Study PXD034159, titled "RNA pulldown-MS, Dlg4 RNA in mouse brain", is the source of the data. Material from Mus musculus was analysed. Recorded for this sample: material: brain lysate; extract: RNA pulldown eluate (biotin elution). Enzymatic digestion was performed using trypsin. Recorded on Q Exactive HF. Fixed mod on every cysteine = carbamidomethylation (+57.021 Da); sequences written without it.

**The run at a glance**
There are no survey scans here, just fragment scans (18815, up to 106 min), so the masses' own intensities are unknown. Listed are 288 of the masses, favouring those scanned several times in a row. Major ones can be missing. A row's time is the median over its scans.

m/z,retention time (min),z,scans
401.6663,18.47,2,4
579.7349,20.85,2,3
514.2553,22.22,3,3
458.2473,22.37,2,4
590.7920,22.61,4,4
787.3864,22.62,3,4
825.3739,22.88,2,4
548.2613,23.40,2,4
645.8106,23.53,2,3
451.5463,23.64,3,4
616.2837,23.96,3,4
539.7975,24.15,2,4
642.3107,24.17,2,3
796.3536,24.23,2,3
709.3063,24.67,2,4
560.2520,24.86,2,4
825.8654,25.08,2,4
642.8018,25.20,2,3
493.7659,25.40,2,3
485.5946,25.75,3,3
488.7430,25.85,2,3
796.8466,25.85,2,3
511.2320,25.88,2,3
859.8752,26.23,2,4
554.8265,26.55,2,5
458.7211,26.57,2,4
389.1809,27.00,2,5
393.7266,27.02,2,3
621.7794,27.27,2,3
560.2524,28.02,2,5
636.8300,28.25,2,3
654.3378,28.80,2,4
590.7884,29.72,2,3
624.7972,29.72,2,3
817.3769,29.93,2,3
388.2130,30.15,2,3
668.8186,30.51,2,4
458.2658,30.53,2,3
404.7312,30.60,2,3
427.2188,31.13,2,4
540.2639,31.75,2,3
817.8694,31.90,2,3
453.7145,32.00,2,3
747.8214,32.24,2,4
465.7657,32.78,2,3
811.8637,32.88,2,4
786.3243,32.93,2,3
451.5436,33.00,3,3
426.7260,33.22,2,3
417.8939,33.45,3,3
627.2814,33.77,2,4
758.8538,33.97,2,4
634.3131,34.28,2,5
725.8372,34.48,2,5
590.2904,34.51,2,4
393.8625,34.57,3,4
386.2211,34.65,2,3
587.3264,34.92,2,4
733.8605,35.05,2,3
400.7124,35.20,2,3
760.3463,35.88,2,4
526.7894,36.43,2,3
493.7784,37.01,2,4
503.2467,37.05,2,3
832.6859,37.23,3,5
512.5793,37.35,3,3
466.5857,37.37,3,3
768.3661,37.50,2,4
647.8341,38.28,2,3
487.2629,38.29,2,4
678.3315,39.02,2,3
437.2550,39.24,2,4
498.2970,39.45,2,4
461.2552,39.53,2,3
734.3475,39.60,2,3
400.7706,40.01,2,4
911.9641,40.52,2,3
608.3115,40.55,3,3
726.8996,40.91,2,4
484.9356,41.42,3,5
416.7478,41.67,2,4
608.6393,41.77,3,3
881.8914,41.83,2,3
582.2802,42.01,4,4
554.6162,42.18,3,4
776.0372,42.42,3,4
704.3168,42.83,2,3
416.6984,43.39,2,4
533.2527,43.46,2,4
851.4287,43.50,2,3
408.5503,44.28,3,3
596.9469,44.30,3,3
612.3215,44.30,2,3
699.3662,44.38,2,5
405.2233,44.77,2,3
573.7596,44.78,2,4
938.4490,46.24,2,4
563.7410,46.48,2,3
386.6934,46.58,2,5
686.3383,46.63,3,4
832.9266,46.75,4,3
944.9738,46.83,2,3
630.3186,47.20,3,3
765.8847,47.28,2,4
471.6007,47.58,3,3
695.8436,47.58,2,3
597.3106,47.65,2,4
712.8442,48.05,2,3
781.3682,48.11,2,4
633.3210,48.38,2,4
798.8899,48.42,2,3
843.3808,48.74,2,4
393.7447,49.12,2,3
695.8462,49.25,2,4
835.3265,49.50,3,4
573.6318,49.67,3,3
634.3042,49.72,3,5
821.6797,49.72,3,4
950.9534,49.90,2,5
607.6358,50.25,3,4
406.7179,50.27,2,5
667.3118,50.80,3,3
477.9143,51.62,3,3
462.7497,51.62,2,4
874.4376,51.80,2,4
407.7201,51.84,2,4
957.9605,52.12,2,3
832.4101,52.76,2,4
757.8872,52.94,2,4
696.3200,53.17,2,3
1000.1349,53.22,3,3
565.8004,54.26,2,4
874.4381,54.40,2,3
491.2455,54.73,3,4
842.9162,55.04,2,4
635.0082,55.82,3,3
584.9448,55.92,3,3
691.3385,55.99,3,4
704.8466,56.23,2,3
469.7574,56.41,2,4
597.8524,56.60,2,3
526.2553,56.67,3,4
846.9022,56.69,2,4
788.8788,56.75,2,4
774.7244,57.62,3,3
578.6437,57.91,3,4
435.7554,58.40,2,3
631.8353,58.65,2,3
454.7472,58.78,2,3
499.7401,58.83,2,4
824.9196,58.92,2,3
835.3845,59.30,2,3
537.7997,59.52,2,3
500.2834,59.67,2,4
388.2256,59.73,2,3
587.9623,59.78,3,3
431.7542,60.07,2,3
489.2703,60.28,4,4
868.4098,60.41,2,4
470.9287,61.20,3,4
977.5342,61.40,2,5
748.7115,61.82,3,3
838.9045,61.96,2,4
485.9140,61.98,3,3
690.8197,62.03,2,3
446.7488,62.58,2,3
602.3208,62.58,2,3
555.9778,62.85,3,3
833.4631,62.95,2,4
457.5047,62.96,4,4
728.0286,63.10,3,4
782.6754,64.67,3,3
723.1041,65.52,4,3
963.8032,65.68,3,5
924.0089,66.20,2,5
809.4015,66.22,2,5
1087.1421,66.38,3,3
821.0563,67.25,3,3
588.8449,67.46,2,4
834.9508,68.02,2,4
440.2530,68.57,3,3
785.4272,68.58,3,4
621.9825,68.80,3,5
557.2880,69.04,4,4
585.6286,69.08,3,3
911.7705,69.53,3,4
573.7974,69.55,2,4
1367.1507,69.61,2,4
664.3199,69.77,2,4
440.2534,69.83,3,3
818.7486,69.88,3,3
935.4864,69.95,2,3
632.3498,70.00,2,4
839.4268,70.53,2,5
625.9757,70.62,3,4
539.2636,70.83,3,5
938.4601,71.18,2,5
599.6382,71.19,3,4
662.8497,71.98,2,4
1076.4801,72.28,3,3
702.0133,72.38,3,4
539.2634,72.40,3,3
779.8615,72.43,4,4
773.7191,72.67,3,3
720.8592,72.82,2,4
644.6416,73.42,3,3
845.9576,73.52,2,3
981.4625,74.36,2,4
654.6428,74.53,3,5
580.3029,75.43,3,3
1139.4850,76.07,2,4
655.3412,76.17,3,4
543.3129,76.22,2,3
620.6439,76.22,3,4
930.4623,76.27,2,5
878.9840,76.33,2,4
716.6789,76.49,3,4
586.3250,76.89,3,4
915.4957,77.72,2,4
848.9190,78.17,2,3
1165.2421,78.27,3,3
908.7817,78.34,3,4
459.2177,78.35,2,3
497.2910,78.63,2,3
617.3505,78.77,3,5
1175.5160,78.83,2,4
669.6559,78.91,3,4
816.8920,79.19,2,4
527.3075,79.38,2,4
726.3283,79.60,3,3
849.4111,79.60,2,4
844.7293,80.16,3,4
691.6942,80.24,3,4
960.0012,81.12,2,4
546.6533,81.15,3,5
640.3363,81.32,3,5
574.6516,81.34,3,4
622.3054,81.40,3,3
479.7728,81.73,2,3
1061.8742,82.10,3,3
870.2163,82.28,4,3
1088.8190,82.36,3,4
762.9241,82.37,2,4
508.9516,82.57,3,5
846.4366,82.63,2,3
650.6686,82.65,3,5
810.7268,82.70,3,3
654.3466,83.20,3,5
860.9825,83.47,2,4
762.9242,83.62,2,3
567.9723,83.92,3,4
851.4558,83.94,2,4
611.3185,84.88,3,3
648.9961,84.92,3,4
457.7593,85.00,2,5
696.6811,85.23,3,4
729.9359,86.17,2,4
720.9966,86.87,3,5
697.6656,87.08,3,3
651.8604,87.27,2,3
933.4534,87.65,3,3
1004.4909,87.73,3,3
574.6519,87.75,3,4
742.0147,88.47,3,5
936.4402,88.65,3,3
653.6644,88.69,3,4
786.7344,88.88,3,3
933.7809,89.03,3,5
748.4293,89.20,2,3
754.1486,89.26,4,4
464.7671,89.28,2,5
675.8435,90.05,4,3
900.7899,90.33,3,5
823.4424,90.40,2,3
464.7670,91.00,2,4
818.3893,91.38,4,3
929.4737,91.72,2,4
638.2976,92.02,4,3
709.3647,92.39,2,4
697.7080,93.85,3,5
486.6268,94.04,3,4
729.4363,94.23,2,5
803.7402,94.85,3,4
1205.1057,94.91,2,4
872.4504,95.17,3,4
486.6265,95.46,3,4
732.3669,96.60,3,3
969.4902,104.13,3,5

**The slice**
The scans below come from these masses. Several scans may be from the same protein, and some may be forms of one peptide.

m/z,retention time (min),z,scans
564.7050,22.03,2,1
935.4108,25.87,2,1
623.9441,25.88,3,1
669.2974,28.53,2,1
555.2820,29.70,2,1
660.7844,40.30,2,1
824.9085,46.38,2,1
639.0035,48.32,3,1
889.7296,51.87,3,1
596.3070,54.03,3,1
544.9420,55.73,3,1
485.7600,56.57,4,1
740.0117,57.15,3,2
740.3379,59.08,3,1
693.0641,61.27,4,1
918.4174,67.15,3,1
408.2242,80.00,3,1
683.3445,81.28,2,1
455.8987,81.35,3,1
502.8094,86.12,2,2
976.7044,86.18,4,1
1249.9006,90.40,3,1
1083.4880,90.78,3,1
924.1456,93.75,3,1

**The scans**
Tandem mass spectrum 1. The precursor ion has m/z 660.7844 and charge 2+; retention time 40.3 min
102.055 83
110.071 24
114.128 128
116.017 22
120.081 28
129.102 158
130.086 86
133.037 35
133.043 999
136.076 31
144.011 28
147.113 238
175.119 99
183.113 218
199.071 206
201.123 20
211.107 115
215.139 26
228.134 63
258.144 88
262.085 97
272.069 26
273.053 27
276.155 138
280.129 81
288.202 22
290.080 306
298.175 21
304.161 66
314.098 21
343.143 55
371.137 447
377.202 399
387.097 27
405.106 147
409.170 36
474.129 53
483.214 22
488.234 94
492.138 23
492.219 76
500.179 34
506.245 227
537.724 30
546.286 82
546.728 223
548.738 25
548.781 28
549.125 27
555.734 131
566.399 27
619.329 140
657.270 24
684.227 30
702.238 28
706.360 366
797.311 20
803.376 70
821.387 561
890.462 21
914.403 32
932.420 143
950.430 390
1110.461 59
Candidate: [Gln->pyro-Glu]-QVCEDSLETEK 99%
Source protein: Target of EGR1 protein 1 (Toe1, Q9D2E2)
Assigned peaks:
y1: 147.113
y2: 276.155
y3: 377.202
y4: 506.245
y5: 619.329
y6: 706.360
y7: 821.387
y8: 950.430
y9: 1110.461
y9^2: 555.734
b2: 211.107
b3: 371.137
b4: 500.179
b6: 702.238
y1-H2O: 129.102
y1-NH3: 130.086
y2-H2O: 258.144
y4-H2O: 488.234
y7-H2O: 803.376
y8-H2O: 932.420
y9-H2O^2: 546.728
b6-H2O: 684.227
b7-H2O: 797.311
a2: 183.113
a3: 343.143
internal SL: 201.123
internal CE-CO: 262.085
internal CE-H2O: 272.069
internal CE: 290.080
internal CED-H2O: 387.097
internal CED: 405.106
internal CEDS: 492.138
Imm-E: 102.055
Imm-C(cam): 133.043

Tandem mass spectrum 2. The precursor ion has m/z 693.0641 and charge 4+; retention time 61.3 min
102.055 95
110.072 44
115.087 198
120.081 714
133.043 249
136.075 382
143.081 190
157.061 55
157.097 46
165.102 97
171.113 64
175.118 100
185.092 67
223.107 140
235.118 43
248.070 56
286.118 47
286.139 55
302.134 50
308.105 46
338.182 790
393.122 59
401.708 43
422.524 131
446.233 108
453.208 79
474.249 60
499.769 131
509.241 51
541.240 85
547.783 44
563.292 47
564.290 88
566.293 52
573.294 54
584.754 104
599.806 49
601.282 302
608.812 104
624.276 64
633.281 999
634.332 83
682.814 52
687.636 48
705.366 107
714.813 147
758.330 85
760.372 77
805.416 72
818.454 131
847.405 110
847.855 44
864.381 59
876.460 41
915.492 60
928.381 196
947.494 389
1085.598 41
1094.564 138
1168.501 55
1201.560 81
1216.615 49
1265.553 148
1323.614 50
Candidate: AAGSPHLALEFCSYPSSM[Oxidation]SGHIDYR 99%
Source protein: Target of EGR1 protein 1 (Toe1, Q9D2E2)
Assigned peaks:
y1: 175.118
y2: 338.182
y3: 453.208
y4: 566.293
y6: 760.372
y7: 847.405
y9^2: 541.240
y10: 1168.501
y10^2: 584.754
y11: 1265.553
y11^2: 633.281
y11^3: 422.524
y12^2: 714.813
y13^2: 758.330
b2: 143.081
b7: 634.332
b8: 705.366
b9: 818.454
b10: 947.494
b10^2: 474.249
b11: 1094.564
b11^2: 547.783
y9-CH4SO^2: 509.241
y11-CH4SO: 1201.560
y11-CH4SO^2: 601.282
y11-H2O^2: 624.276
y12-CH4SO^2: 682.814
b13-H2O: 1323.614
a2: 115.087
internal SP-CO: 157.097
internal SP: 185.092
internal PH: 235.118
internal CS: 248.070
internal FC: 308.105
Imm-E: 102.055
Imm-H: 110.072
Imm-F: 120.081
Imm-C(cam): 133.043
Imm-Y: 136.075

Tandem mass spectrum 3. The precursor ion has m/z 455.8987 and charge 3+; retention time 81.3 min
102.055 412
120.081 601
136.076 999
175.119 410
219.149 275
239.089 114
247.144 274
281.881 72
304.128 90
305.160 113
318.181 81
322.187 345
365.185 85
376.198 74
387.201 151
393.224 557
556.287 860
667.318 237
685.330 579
Candidate: FVASYLEYAFR 99%
Source protein: Target of EGR1 protein 1 (Toe1, Q9D2E2)
Assigned peaks:
y1: 175.119
y2: 322.187
y3: 393.224
y4: 556.287
y5: 685.330
b2: 247.144
b3: 318.181
y2-NH3: 305.160
y3-NH3: 376.198
y5-H2O: 667.318
b4-H2O: 387.201
a2: 219.149
Imm-E: 102.055
Imm-F: 120.081
Imm-Y: 136.076

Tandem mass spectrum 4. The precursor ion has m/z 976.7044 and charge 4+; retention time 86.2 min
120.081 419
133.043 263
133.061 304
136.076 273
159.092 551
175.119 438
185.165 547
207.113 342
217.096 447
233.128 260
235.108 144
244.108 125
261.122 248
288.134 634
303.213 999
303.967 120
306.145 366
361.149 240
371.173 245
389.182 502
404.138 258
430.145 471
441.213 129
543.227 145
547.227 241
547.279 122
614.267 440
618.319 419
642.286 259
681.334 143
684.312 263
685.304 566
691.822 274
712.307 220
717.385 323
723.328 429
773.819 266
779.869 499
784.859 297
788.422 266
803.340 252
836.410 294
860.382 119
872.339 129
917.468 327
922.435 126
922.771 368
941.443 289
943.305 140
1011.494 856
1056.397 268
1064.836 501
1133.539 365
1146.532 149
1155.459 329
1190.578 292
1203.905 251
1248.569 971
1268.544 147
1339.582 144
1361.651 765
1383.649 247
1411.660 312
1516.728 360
Candidate: FSAYGWCPLGPQCPQSHDIDLIIDTDEAVAEDKR 99%
Source protein: Target of EGR1 protein 1 (Toe1, Q9D2E2)
Assigned peaks:
y1: 175.119
y2: 303.213
y4: 547.279
y5: 618.319
y6: 717.385
y7: 788.422
y8: 917.468
y10: 1133.539
y11: 1248.569
y12: 1361.651
y12^2: 681.334
y21^2: 1190.578
y24^3: 922.435
y25^2: 1411.660
y25^3: 941.443
y27^2: 1516.728
y27^3: 1011.494
y28^3: 1064.836
b2: 235.108
b3: 306.145
b6: 712.307
b7: 872.339
b2-H2O: 217.096
b3-H2O: 288.134
a2: 207.113
a6: 684.312
internal GW: 244.108
internal CPL: 371.173
internal GWC: 404.138
Imm-F: 120.081
Imm-C(cam): 133.043
Imm-Y: 136.076
Imm-W: 159.092
y24^3+i: 922.771

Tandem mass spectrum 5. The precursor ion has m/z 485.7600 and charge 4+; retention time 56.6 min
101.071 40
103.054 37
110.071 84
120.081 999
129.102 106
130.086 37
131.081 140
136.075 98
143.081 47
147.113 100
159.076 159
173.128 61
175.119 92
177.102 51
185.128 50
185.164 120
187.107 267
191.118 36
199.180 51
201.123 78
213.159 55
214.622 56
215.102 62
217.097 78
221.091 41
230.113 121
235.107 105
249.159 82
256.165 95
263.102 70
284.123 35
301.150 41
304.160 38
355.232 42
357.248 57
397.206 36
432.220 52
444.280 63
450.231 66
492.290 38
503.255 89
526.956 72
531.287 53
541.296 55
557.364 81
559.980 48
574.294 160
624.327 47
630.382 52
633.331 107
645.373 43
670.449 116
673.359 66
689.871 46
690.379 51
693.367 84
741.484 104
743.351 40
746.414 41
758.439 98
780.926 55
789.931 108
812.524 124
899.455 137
Candidate: FDVSLLHTKPEVAAQER 99%
Source protein: Advillin (Avil, O88398)
Assigned peaks:
y1: 175.119
y2: 304.160
y3: 432.220
y4: 503.255
y5: 574.294
y6: 673.359
y8: 899.455
y8^2: 450.231
y11^2: 633.331
y12^2: 689.871
y13^2: 746.414
y14^2: 789.931
y14^3: 526.956
y15^3: 559.980
b2: 263.102
y11-H2O^2: 624.327
y14-H2O^2: 780.926
a2: 235.107
internal AA: 143.081
internal SL-CO: 173.128
internal VS: 187.107
internal SL: 201.123
internal DV: 215.102
internal PEVA: 397.206
Imm-Q: 101.071
Imm-H: 110.071
Imm-F: 120.081
y12^2+i: 690.379

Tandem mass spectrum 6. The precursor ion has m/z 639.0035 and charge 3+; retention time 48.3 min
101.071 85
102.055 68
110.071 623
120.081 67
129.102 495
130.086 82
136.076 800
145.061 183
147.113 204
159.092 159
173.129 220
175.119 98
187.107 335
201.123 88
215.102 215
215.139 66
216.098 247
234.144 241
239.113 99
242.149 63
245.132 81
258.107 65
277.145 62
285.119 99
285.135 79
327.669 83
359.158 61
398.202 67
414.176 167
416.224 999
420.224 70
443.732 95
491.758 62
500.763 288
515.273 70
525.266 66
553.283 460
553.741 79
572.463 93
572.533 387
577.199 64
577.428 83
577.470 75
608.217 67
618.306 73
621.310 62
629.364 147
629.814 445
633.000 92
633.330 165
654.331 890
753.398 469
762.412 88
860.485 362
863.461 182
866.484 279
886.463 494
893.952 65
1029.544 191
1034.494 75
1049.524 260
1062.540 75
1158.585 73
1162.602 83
Candidate: KGALSTAQEYLVTHPSGR 99%
Source protein: Advillin (Avil, O88398)
Assigned peaks:
y1: 175.119
y4: 416.224
y5: 553.283
y5^2: 277.145
y6: 654.331
y6^2: 327.669
y7: 753.398
y8: 866.484
y9: 1029.544
y9^2: 515.273
y10: 1158.585
y17^2: 893.952
b7: 629.364
b9: 886.463
b9^2: 443.732
b10: 1049.524
b10^2: 525.266
b11: 1162.602
b3-H2O^2: 120.081
p-H2O^3: 633.000
p-NH3^3: 633.330
internal SG: 145.061
internal LS-CO: 173.129
internal LS: 201.123
internal TH: 239.113
internal GAL: 242.149
internal QE: 258.107
Imm-Q: 101.071
Imm-E: 102.055
Imm-H: 110.071
Imm-Y: 136.076

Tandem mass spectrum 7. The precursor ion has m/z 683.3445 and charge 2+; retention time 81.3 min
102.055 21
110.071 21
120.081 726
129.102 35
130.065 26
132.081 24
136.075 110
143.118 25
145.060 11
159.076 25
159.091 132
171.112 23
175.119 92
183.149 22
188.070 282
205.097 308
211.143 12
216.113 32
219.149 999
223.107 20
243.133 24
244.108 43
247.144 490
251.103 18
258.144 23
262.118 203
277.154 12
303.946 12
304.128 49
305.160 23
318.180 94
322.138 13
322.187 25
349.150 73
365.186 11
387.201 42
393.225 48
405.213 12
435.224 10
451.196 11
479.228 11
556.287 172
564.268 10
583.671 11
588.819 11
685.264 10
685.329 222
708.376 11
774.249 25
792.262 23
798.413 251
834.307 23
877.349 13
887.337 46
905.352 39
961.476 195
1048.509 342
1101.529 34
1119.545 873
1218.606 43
Same neutral mass as scan 3, in a different charge state and at about the same time. The peaks in common include that scan's b2, b3, y1, y2, y3, y4 and y5.
Candidate: FVASYLEYAFR 99%
Source protein: Target of EGR1 protein 1 (Toe1, Q9D2E2)
Assigned peaks:
y1: 175.119
y2: 322.187
y3: 393.225
y4: 556.287
y5: 685.329
y6: 798.413
y7: 961.476
y8: 1048.509
y9: 1119.545
y10: 1218.606
b2: 247.144
b3: 318.180
b4: 405.213
y2-NH3: 305.160
y9-H2O: 1101.529
b4-H2O: 387.201
a2: 219.149
internal VA-CO: 143.118
internal AS: 159.076
internal VA: 171.112
internal SY-CO: 223.107
internal LE: 243.133
internal SY: 251.103
internal VAS: 258.144
internal YL: 277.154
internal ASY-H2O: 304.128
internal ASY: 322.138
internal ASYL: 435.224
Imm-E: 102.055
Imm-F: 120.081
Imm-Y: 136.075

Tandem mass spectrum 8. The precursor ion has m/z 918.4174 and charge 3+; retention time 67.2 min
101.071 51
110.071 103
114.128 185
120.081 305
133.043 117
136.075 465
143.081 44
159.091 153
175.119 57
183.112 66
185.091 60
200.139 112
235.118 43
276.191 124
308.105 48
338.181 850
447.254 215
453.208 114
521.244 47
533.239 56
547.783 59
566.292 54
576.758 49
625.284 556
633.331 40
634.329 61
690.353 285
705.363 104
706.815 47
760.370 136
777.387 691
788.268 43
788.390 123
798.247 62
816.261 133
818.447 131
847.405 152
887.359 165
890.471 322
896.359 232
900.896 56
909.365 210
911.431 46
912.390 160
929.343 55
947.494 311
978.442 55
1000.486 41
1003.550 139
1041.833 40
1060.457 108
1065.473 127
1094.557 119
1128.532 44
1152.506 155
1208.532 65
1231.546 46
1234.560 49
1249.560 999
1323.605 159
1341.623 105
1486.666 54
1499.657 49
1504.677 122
Against scan 2, this peptide measures about 16.00 Da lighter. Shared peaks include scan 2's b11, b11^2, y1, y2, y3, y4, y6 and y7. Shifted by that mass, divided by the ion's charge: scan 2's y9^2 to 533.239, y10 to 1152.506, y10^2 to 576.758, y11 to 1249.560, y11^2 to 625.284.
Candidate: AAGSPHLALEFCSYPSSMSGHIDYR 99%
Source protein: Target of EGR1 protein 1 (Toe1, Q9D2E2)
Assigned peaks:
y1: 175.119
y2: 338.181
y3: 453.208
y4: 566.292
y6: 760.370
y7: 847.405
y8: 978.442
y9: 1065.473
y9^2: 533.239
y10: 1152.506
y10^2: 576.758
y11: 1249.560
y11^2: 625.284
y12^2: 706.815
y13: 1499.657
y18^2: 1060.457
b2: 143.081
b6: 521.244
b7: 634.329
b8: 705.363
b9: 818.447
b10: 947.494
b11: 1094.557
b11^2: 547.783
b13: 1341.623
b14: 1504.677
b23^2: 1208.532
y11-H2O: 1231.546
b13-H2O: 1323.605
b14-H2O: 1486.666
internal SP: 185.091
internal PH: 235.118
internal FC: 308.105
Imm-H: 110.071
Imm-F: 120.081
Imm-C(cam): 133.043
Imm-Y: 136.075

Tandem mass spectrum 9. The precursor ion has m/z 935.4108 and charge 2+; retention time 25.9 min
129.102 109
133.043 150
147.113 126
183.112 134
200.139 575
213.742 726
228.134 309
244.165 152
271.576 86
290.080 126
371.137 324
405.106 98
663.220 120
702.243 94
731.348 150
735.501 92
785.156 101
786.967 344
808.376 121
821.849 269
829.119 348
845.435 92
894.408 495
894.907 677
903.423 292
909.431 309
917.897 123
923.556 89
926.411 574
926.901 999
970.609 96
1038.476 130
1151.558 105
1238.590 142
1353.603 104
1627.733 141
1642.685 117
Candidate: QVCEDSLETEKM[Oxidation]EQK 99%
Source protein: Target of EGR1 protein 1 (Toe1, Q9D2E2)
Assigned peaks:
y1: 147.113
y7: 909.431
y8: 1038.476
y9: 1151.558
y10: 1238.590
y13: 1642.685
y13^2: 821.849
b2: 228.134
y1-H2O: 129.102
y7-CH4SO: 845.435
b3-NH3: 371.137
b6-NH3: 702.243
a2: 200.139
p-H2O^2: 926.411
p-NH3^2: 926.901
internal CE: 290.080
internal CED: 405.106
Imm-C(cam): 133.043

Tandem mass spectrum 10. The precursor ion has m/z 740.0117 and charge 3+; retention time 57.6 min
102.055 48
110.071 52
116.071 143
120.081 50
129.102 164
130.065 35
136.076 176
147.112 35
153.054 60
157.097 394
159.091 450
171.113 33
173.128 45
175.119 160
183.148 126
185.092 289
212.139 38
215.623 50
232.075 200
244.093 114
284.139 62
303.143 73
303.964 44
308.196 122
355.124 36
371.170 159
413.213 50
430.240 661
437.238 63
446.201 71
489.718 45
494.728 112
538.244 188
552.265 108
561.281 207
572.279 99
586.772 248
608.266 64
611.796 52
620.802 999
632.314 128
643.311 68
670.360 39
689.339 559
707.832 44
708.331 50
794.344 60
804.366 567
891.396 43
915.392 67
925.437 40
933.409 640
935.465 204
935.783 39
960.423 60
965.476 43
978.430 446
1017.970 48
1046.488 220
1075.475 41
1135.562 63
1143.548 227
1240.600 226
Candidate: SPWSNKYDPPLEDGAMPSAR 99%
Source protein: F-actin-capping protein subunit beta (Capzb, P47757)
Assigned peaks:
y1: 175.119
y4: 430.240
y4^2: 215.623
y5: 561.281
y6: 632.314
y7: 689.339
y8: 804.366
y9: 933.409
y10: 1046.488
y11: 1143.548
y11^2: 572.279
y12: 1240.600
y12^2: 620.802
b2: 185.092
b3: 371.170
b8: 978.430
b8^2: 489.718
b9: 1075.475
b9^2: 538.244
b10^2: 586.772
b11^2: 643.311
b12^2: 707.832
y4-NH3: 413.213
y9-H2O: 915.392
y12-H2O^2: 611.796
b8-H2O: 960.423
a2: 157.097
internal DGA: 244.093
internal PW: 284.139
internal PPL: 308.196
internal PPLE: 437.238
internal PPLED: 552.265
Imm-E: 102.055
Imm-Y: 136.076
Imm-W: 159.091
b12^2+i: 708.331

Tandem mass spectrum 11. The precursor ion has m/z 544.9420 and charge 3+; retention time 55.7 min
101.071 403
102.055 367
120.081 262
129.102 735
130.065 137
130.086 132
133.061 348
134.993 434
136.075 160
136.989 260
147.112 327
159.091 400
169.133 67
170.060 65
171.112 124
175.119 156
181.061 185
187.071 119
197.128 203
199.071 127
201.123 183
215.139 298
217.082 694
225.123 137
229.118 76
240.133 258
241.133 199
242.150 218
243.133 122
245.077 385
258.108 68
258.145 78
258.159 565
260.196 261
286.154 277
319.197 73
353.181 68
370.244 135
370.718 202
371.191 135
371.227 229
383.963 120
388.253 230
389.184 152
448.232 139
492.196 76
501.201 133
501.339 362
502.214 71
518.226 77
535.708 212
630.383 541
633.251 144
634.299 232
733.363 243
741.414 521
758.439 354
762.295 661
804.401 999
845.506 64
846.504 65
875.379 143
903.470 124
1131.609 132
Candidate: DEEKMELQEIQLK 50% or DEEKMEIQEIQLK 50%
Leucine and isoleucine cannot be told apart here.
Source protein: Tropomyosin alpha-3 chain (Tpm3, P21107) (or a close relative)
Assigned peaks (first sequence):
y1: 147.112
y2: 260.196
y3: 388.253
y4: 501.339
y5: 630.383
y6: 758.439
y9: 1131.609
b2: 245.077
b4: 502.214
b5: 633.251
b6: 762.295
b7: 875.379
y1-H2O: 129.102
y1-NH3: 130.086
y3-H2O: 370.244
y3-NH3: 371.227
y6-NH3: 741.414
y6-H2O^2: 370.718
a2: 217.082
internal ELQ-H2O: 353.181
internal ELQ: 371.191
internal EKM: 389.184
internal EEKM: 518.226
Imm-Q: 101.071
Imm-E: 102.055

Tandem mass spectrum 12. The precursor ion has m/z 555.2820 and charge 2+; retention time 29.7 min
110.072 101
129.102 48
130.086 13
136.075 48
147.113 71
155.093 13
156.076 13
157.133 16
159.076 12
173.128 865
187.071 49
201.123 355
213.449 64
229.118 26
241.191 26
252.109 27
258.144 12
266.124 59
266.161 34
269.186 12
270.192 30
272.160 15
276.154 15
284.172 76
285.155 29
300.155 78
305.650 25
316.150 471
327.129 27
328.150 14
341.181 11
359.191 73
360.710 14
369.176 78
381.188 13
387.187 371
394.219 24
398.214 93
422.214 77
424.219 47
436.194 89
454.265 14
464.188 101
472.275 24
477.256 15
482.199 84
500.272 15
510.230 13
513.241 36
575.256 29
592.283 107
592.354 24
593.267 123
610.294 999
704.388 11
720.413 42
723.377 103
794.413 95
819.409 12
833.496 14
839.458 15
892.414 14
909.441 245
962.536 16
Candidate: SLDAIPDNHK 99%
Source protein: F-actin-capping protein subunit beta (Capzb, P47757)
Assigned peaks:
y1: 147.113
y2: 284.172
y3: 398.214
y4: 513.241
y5: 610.294
y5^2: 305.650
y6: 723.377
y7: 794.413
y8: 909.441
b2: 201.123
b3: 316.150
b4: 387.187
b5: 500.272
y1-H2O: 129.102
y1-NH3: 130.086
y2-H2O: 266.161
y3-NH3: 381.188
y5-H2O: 592.283
y5-NH3: 593.267
y8-NH3: 892.414
b4-H2O: 369.176
a2: 173.128
a4: 359.191
a5: 472.275
internal DA-CO: 159.076
internal DA: 187.071
internal LD: 229.118
internal NH: 252.109
internal LDA: 300.155
internal PDN: 327.129
internal PDNH: 464.188
Imm-H: 110.072
Probable co-eluting peptide: RLPPQQIEK [z=2] - b2 270.192, y2 276.154, b5 592.354, b6 720.413, b7 833.496, y7 839.458, b8 962.536

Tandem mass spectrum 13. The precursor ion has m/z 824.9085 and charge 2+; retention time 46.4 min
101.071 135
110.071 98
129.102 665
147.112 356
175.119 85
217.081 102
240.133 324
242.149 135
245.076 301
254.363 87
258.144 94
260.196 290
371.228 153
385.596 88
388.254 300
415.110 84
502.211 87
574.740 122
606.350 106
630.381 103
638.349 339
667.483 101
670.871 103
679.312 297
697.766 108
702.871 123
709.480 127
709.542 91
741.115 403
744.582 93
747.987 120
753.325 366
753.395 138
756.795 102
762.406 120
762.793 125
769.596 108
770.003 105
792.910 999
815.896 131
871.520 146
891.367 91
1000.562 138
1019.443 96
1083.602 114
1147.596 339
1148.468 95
Candidate: DEEKM[Oxidation]ELQEIQLK 50% or DEEKM[Oxidation]EIQEIQLK 50%
Leucine and isoleucine cannot be told apart here.
Source protein: Tropomyosin alpha-3 chain (Tpm3, P21107) (or a close relative)
Assigned peaks (first sequence):
y1: 147.112
y2: 260.196
y3: 388.254
y5: 630.381
y7: 871.520
y8: 1000.562
y9: 1147.596
y10^2: 638.349
y11^2: 702.871
b2: 245.076
b4: 502.211
b7: 891.367
b9: 1148.468
b9^2: 574.740
y1-H2O: 129.102
y3-NH3: 371.228
y9-CH4SO: 1083.602
y10-CH4SO^2: 606.350
y11-CH4SO^2: 670.871
a2: 217.081
p-CH4SO^2: 792.910
p-H2O^2: 815.896
Imm-Q: 101.071

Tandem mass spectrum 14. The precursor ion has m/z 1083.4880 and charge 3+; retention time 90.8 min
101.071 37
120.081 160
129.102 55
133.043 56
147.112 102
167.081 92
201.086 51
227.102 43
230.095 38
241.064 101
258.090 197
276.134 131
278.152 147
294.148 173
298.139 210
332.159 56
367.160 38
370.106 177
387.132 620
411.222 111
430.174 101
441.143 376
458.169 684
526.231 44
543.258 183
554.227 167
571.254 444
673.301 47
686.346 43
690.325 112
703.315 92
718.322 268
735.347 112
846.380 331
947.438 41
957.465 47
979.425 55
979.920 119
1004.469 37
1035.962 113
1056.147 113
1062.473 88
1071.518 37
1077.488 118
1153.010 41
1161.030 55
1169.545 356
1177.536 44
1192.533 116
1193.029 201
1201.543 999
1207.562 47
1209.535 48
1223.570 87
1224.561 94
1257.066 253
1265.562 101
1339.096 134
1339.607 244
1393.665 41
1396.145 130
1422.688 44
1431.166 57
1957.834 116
Candidate: no confident match

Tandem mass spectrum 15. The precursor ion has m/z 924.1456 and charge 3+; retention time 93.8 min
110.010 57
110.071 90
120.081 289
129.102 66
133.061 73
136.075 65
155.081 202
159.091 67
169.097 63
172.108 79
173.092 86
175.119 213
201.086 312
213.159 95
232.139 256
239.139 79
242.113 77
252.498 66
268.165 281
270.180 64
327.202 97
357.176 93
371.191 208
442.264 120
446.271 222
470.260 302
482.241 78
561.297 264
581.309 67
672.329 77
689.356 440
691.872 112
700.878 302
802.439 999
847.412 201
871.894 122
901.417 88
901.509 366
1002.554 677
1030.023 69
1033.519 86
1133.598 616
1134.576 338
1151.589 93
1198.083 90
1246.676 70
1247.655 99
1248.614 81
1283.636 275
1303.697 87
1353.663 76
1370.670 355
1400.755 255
Candidate: AEIGVIEGDKEAASPGLMTVLQDTLGR 99%
Source protein: Advillin (Avil, O88398)
Assigned peaks:
y1: 175.119
y2: 232.139
y4: 446.271
y5: 561.297
y6: 689.356
y7: 802.439
y8: 901.509
y9: 1002.554
y10: 1133.598
y11: 1246.676
y12: 1303.697
y13: 1400.755
y13^2: 700.878
y20^2: 1030.023
b2: 201.086
b4: 371.191
b5: 470.260
b13: 1283.636
b14: 1370.670
y6-NH3: 672.329
y13-H2O^2: 691.872
a2: 173.092
a5: 442.264
internal PG: 155.081
internal VI: 213.159
internal SPG: 242.113
internal PGL: 268.165
internal IGV: 270.180
internal LQD: 357.176

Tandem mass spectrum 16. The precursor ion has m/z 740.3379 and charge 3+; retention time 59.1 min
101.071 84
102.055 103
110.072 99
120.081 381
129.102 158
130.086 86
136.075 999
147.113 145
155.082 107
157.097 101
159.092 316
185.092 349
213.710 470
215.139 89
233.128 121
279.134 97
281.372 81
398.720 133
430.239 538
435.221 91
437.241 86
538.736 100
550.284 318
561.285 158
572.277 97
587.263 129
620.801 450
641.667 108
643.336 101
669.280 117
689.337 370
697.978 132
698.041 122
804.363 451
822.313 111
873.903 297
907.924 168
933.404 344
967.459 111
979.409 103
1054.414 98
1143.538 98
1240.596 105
Relative to scan 10, the neutral mass is about 0.98 Da heavier. Shared peaks include that scan's y5, y7, y8, y9, y11, y11^2, y12 and y12^2. Shifted by that mass, divided by the ion's charge: that scan's b8 to 979.409, b9^2 to 538.736, b10^2 to 587.263.
Candidate: SPWSN[Deamidated]KYDPPLEDGAMPSAR 80%
Source protein: F-actin-capping protein subunit beta (Capzb, P47757), if the peptide is right
Assigned peaks:
y4: 430.239
y5: 561.285
y7: 689.337
y8: 804.363
y9: 933.404
y11: 1143.538
y11^2: 572.277
y12: 1240.596
y12^2: 620.801
b2: 185.092
b8: 979.409
b9^2: 538.736
b10^2: 587.263
a2: 157.097
internal PPLE: 437.241
Imm-E: 102.055
Imm-Y: 136.075
Imm-W: 159.092

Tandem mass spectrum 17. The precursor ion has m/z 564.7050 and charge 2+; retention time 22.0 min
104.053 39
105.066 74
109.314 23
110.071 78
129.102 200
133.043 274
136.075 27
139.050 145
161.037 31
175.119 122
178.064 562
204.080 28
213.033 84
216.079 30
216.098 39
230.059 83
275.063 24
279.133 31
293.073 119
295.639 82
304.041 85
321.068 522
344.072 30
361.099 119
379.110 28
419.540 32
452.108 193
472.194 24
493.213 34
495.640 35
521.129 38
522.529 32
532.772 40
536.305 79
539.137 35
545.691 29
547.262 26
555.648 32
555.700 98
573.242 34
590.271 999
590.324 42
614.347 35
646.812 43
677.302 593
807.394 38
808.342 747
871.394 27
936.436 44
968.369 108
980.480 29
Candidate: CCMSPGTCR 99%
Source protein: Target of EGR1 protein 1 (Toe1, Q9D2E2)
Assigned peaks:
y1: 175.119
y4: 493.213
y5: 590.271
y5^2: 295.639
y6: 677.302
y7: 808.342
y8: 968.369
b2: 321.068
b3: 452.108
b4: 539.137
y5-NH3: 573.242
b4-H2O: 521.129
a1: 133.043
a2: 293.073
p-H2O^2: 555.700
internal CMS-H2O: 361.099
internal CMS: 379.110
Imm-M: 104.053

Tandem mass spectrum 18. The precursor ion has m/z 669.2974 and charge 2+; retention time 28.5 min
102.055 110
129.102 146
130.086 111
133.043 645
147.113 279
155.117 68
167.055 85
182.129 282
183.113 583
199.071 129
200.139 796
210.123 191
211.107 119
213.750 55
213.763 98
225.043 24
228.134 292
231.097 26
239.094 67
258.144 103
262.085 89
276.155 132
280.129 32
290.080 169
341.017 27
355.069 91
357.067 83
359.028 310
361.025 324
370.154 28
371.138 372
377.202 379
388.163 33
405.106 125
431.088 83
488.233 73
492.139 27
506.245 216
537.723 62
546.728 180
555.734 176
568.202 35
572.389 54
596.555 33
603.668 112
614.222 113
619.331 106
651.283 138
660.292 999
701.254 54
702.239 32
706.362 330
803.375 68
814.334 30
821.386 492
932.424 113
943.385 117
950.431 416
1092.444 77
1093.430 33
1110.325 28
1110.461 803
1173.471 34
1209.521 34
Relative to scan 1, the neutral mass is about 17.03 Da heavier. Recurring here: scan 1's y3, y4, y5, y6, y7, y8, y9 and y9^2. Moved by the same mass: scan 1's b2 to 228.134, b3 to 388.163.
Candidate: QVCEDSLETEK 99%
Source protein: Target of EGR1 protein 1 (Toe1, Q9D2E2)
Assigned peaks:
y1: 147.113
y2: 276.155
y3: 377.202
y4: 506.245
y5: 619.331
y6: 706.362
y7: 821.386
y8: 950.431
y9: 1110.461
y9^2: 555.734
y10: 1209.521
b2: 228.134
b3: 388.163
y1-H2O: 129.102
y1-NH3: 130.086
y2-H2O: 258.144
y4-H2O: 488.233
y7-H2O: 803.375
y8-H2O: 932.424
y9-H2O: 1092.444
y9-NH3: 1093.430
y9-H2O^2: 546.728
b2-H2O: 210.123
b2-NH3: 211.107
b3-H2O: 370.154
b3-NH3: 371.138
b5-H2O: 614.222
b6-H2O: 701.254
b6-NH3: 702.239
b7-H2O: 814.334
b8-H2O: 943.385
b10-H2O: 1173.471
a2: 200.139
p-H2O^2: 660.292
internal ET: 231.097
internal CE-CO: 262.085
internal CE: 290.080
internal CED: 405.106
internal CEDS: 492.139
Imm-E: 102.055
Imm-C(cam): 133.043

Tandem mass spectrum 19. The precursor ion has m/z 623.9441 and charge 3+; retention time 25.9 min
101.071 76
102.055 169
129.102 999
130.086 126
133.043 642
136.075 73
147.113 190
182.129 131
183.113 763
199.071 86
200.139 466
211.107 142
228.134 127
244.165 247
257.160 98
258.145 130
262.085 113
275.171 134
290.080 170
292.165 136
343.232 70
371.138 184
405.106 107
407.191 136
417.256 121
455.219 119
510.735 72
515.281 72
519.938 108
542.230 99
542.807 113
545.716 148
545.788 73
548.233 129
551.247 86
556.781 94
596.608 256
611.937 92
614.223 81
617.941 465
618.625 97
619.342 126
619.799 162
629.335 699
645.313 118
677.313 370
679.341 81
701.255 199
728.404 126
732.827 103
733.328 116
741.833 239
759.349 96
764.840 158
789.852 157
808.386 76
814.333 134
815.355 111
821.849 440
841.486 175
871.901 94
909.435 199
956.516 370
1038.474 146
The same neutral mass as scan 9, in a different charge state and at about the same time. Recurring here: that scan's b2, y1, y7, y8 and y13^2.
Candidate: QVCEDSLETEKM[Oxidation]EQK 99%
Source protein: Target of EGR1 protein 1 (Toe1, Q9D2E2)
Assigned peaks:
y1: 147.113
y2: 275.171
y4: 551.247
y5: 679.341
y6: 808.386
y7: 909.435
y7^2: 455.219
y8: 1038.474
y10^2: 619.799
y11^2: 677.313
y12^2: 741.833
y13^2: 821.849
y13^3: 548.233
b2: 228.134
y1-H2O: 129.102
y1-NH3: 130.086
y2-H2O: 257.160
y2-NH3: 258.145
y8-H2O^2: 510.735
y11-CH4SO^2: 645.313
y12-H2O^2: 732.827
y13-CH4SO^2: 789.852
b2-NH3: 211.107
b3-NH3: 371.138
b5-H2O: 614.223
b6-H2O: 701.255
b7-H2O: 814.333
a1: 101.071
a2: 200.139
p-H2O^3: 617.941
internal CED: 405.106
Imm-E: 102.055
Imm-C(cam): 133.043
y12-H2O^2+i: 733.328

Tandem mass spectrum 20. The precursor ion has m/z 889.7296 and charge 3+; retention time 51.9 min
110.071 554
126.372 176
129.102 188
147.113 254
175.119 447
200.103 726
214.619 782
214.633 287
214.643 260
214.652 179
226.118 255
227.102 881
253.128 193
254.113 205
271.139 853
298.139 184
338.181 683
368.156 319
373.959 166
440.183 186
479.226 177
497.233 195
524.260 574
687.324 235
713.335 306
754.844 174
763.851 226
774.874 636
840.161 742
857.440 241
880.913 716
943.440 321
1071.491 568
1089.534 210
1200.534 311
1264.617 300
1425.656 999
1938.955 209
Candidate: QAAPEPDPSTM[Oxidation]TPQEQQQYWYR 99%
Source protein: YLP motif-containing protein 1 (Ylpm1, Q9R0I7)
Assigned peaks:
y1: 175.119
y2: 338.181
y3: 524.260
y4: 687.324
y6: 943.440
y7: 1071.491
y8: 1200.534
y10: 1425.656
y10^2: 713.335
y11^2: 763.851
b2: 200.103
b3: 271.139
b5: 497.233
y11-H2O^2: 754.844
b3-H2O: 253.128
b3-NH3: 254.113
b5-H2O: 479.226
internal PQ: 226.118
internal PE: 227.102
internal APE: 298.139

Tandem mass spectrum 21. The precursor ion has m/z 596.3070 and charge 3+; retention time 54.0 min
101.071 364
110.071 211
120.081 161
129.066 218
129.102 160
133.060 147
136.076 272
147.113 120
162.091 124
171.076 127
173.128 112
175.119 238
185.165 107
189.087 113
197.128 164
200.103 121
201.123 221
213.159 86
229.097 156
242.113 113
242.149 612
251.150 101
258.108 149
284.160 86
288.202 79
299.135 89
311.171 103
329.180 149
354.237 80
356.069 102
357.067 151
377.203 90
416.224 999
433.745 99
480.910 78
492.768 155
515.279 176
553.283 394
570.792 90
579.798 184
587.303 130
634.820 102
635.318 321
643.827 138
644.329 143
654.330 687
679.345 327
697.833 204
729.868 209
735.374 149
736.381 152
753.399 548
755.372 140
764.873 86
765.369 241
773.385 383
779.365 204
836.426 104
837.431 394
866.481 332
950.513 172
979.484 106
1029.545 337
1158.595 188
Against scan 6, this peptide measures about 128.09 Da lighter. Recurring here: scan 6's y4, y5, y6, y7, y8, y9, y9^2 and y10.
Candidate: GALSTAQEYLVTHPSGR 99%
Source protein: Advillin (Avil, O88398)
Assigned peaks:
y1: 175.119
y4: 416.224
y5: 553.283
y6: 654.330
y7: 753.399
y7^2: 377.203
y8: 866.481
y8^2: 433.745
y9: 1029.545
y9^2: 515.279
y10: 1158.595
y10^2: 579.798
y11^2: 643.827
y12^2: 679.345
y13^2: 729.868
y14^2: 773.385
b2: 129.066
b3: 242.149
b4: 329.180
y4-NH3^2: 200.103
y10-H2O^2: 570.792
y11-H2O^2: 634.820
y11-NH3^2: 635.318
y14-NH3^2: 764.873
b4-H2O: 311.171
a2: 101.071
internal ST-H2O: 171.076
internal LS-CO: 173.128
internal LV-CO: 185.165
internal ST: 189.087
internal LS: 201.123
internal LV: 213.159
internal PSG: 242.113
internal QE: 258.108
Imm-H: 110.071
Imm-Y: 136.076
y11^2+i: 644.329

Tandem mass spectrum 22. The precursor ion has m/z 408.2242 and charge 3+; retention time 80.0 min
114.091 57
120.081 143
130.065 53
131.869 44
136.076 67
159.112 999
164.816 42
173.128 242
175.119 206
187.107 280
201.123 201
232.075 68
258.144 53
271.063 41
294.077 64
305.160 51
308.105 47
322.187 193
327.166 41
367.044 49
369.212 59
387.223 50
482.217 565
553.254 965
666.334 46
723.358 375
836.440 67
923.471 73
Candidate: SVLSLGLACFR 99%
Source protein: Target of EGR1 protein 1 (Toe1, Q9D2E2)
Assigned peaks:
y1: 175.119
y2: 322.187
y3: 482.217
y4: 553.254
y5: 666.334
y6: 723.358
y7: 836.440
y8: 923.471
b2: 187.107
b4: 387.223
y2-NH3: 305.160
b4-H2O: 369.212
a2: 159.112
internal LS-CO: 173.128
internal LS: 201.123
internal AC: 232.075
internal SLG: 258.144
internal CF: 308.105
Imm-F: 120.081

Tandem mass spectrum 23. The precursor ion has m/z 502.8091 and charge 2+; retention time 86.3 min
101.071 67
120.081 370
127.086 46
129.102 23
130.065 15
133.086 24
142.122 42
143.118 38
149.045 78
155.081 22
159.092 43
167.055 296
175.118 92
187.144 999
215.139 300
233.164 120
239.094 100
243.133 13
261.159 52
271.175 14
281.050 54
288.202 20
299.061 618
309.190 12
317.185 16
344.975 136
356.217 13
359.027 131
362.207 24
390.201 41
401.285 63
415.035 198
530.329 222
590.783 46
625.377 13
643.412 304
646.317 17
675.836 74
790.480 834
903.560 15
Candidate: TLFLELIR 99%
Source protein: Target of EGR1 protein 1 (Toe1, Q9D2E2)
Assigned peaks:
y1: 175.118
y2: 288.202
y3: 401.285
y4: 530.329
y5: 643.412
y6: 790.480
y7: 903.560
b2: 215.139
b3: 362.207
y2-NH3: 271.175
a2: 187.144
internal LF-CO: 233.164
internal LE: 243.133
internal LF: 261.159
internal LEL: 356.217
internal FLE: 390.201
Imm-F: 120.081

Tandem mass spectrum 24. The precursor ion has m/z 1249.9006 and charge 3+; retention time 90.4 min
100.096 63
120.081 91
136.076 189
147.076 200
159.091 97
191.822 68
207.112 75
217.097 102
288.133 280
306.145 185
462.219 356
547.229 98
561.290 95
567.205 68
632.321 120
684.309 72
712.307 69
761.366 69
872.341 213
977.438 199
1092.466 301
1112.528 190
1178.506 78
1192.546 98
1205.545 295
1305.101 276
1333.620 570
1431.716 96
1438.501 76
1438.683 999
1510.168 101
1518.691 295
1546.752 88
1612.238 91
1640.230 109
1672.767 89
Relative to scan 4, the neutral mass is about 156.11 Da lighter. Recurring here: that scan's b3, b6 and b7. Moved by the same mass: that scan's y5 to 462.219 (y4 here), y6 to 561.290 (y5 here), y7 to 632.321 (y6 here), y8 to 761.366 (y7 here), y10 to 977.438 (y9 here).
Candidate: FSAYGWCPLGPQCPQSHDIDLIIDTDEAVAEDK 99%
Source protein: Target of EGR1 protein 1 (Toe1, Q9D2E2)
Assigned peaks:
y4: 462.219
y5: 561.290
y6: 632.321
y7: 761.366
y9: 977.438
y10: 1092.466
y11: 1205.545
y13: 1431.716
y14: 1546.752
y20^2: 1112.528
y21^2: 1192.546
y23^2: 1305.101
y24^2: 1333.620
y26^2: 1438.683
y27^2: 1518.691
y29^2: 1640.230
b3: 306.145
b6: 712.307
b7: 872.341
y27-NH3^2: 1510.168
b2-H2O: 217.097
b3-H2O: 288.133
a2: 207.112
a6: 684.309
Imm-F: 120.081
Imm-Y: 136.076
Imm-W: 159.091

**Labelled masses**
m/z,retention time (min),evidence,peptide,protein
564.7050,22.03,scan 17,CCMSPGTCR,Toe1
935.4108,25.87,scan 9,QVCEDSLETEKM[Oxidation]EQK,Toe1
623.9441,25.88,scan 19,QVCEDSLETEKM[Oxidation]EQK,Toe1
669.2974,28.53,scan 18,QVCEDSLETEK,Toe1
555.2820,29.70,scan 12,SLDAIPDNHK,Capzb
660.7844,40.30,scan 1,[Gln->pyro-Glu]-QVCEDSLETEK,Toe1
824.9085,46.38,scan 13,DEEKM[Oxidation]ELQEIQLK (I or L uncertain),Tpm3 (or a close relative)
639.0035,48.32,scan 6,KGALSTAQEYLVTHPSGR,Avil
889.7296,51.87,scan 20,QAAPEPDPSTM[Oxidation]TPQEQQQYWYR,Ylpm1
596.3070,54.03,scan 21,GALSTAQEYLVTHPSGR,Avil
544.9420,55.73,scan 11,DEEKMELQEIQLK (I or L uncertain),Tpm3 (or a close relative)
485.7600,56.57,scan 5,FDVSLLHTKPEVAAQER,Avil
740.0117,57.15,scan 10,SPWSNKYDPPLEDGAMPSAR,Capzb
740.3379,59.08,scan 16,SPWSN[Deamidated]KYDPPLEDGAMPSAR (uncertain),"Capzb, if the peptide is right"
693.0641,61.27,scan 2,AAGSPHLALEFCSYPSSM[Oxidation]SGHIDYR,Toe1
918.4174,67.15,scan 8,AAGSPHLALEFCSYPSSMSGHIDYR,Toe1
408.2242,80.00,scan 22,SVLSLGLACFR,Toe1
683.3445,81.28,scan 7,FVASYLEYAFR,Toe1
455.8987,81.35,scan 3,FVASYLEYAFR,Toe1
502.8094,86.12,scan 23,TLFLELIR,Toe1
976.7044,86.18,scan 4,FSAYGWCPLGPQCPQSHDIDLIIDTDEAVAEDKR,Toe1
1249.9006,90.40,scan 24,FSAYGWCPLGPQCPQSHDIDLIIDTDEAVAEDK,Toe1
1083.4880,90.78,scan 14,not assigned,-
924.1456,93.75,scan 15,AEIGVIEGDKEAASPGLMTVLQDTLGR,Avil

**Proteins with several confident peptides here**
- Scans 1, 2, 3, 4, 7, 8, 9, 17, 18, 19, 22, 23 and 24: 9 peptides of Target of EGR1 protein 1 (Toe1, Q9D2E2). These scans cover residues 96-106, 175-182, 239-249, 260-293, 304-337 and 370-384 of its 511 residues.
- Scans 5, 6, 15 and 21: 4 peptides of Advillin (Avil, O88398). These scans cover residues 203-229, 372-388 and 669-686 of its 819 residues.
- Scans 10 and 12: 2 peptides of F-actin-capping protein subunit beta (Capzb, P47757). These scans cover residues 73-92 and 245-254 of its 277 residues. Scan 16 may belong here too.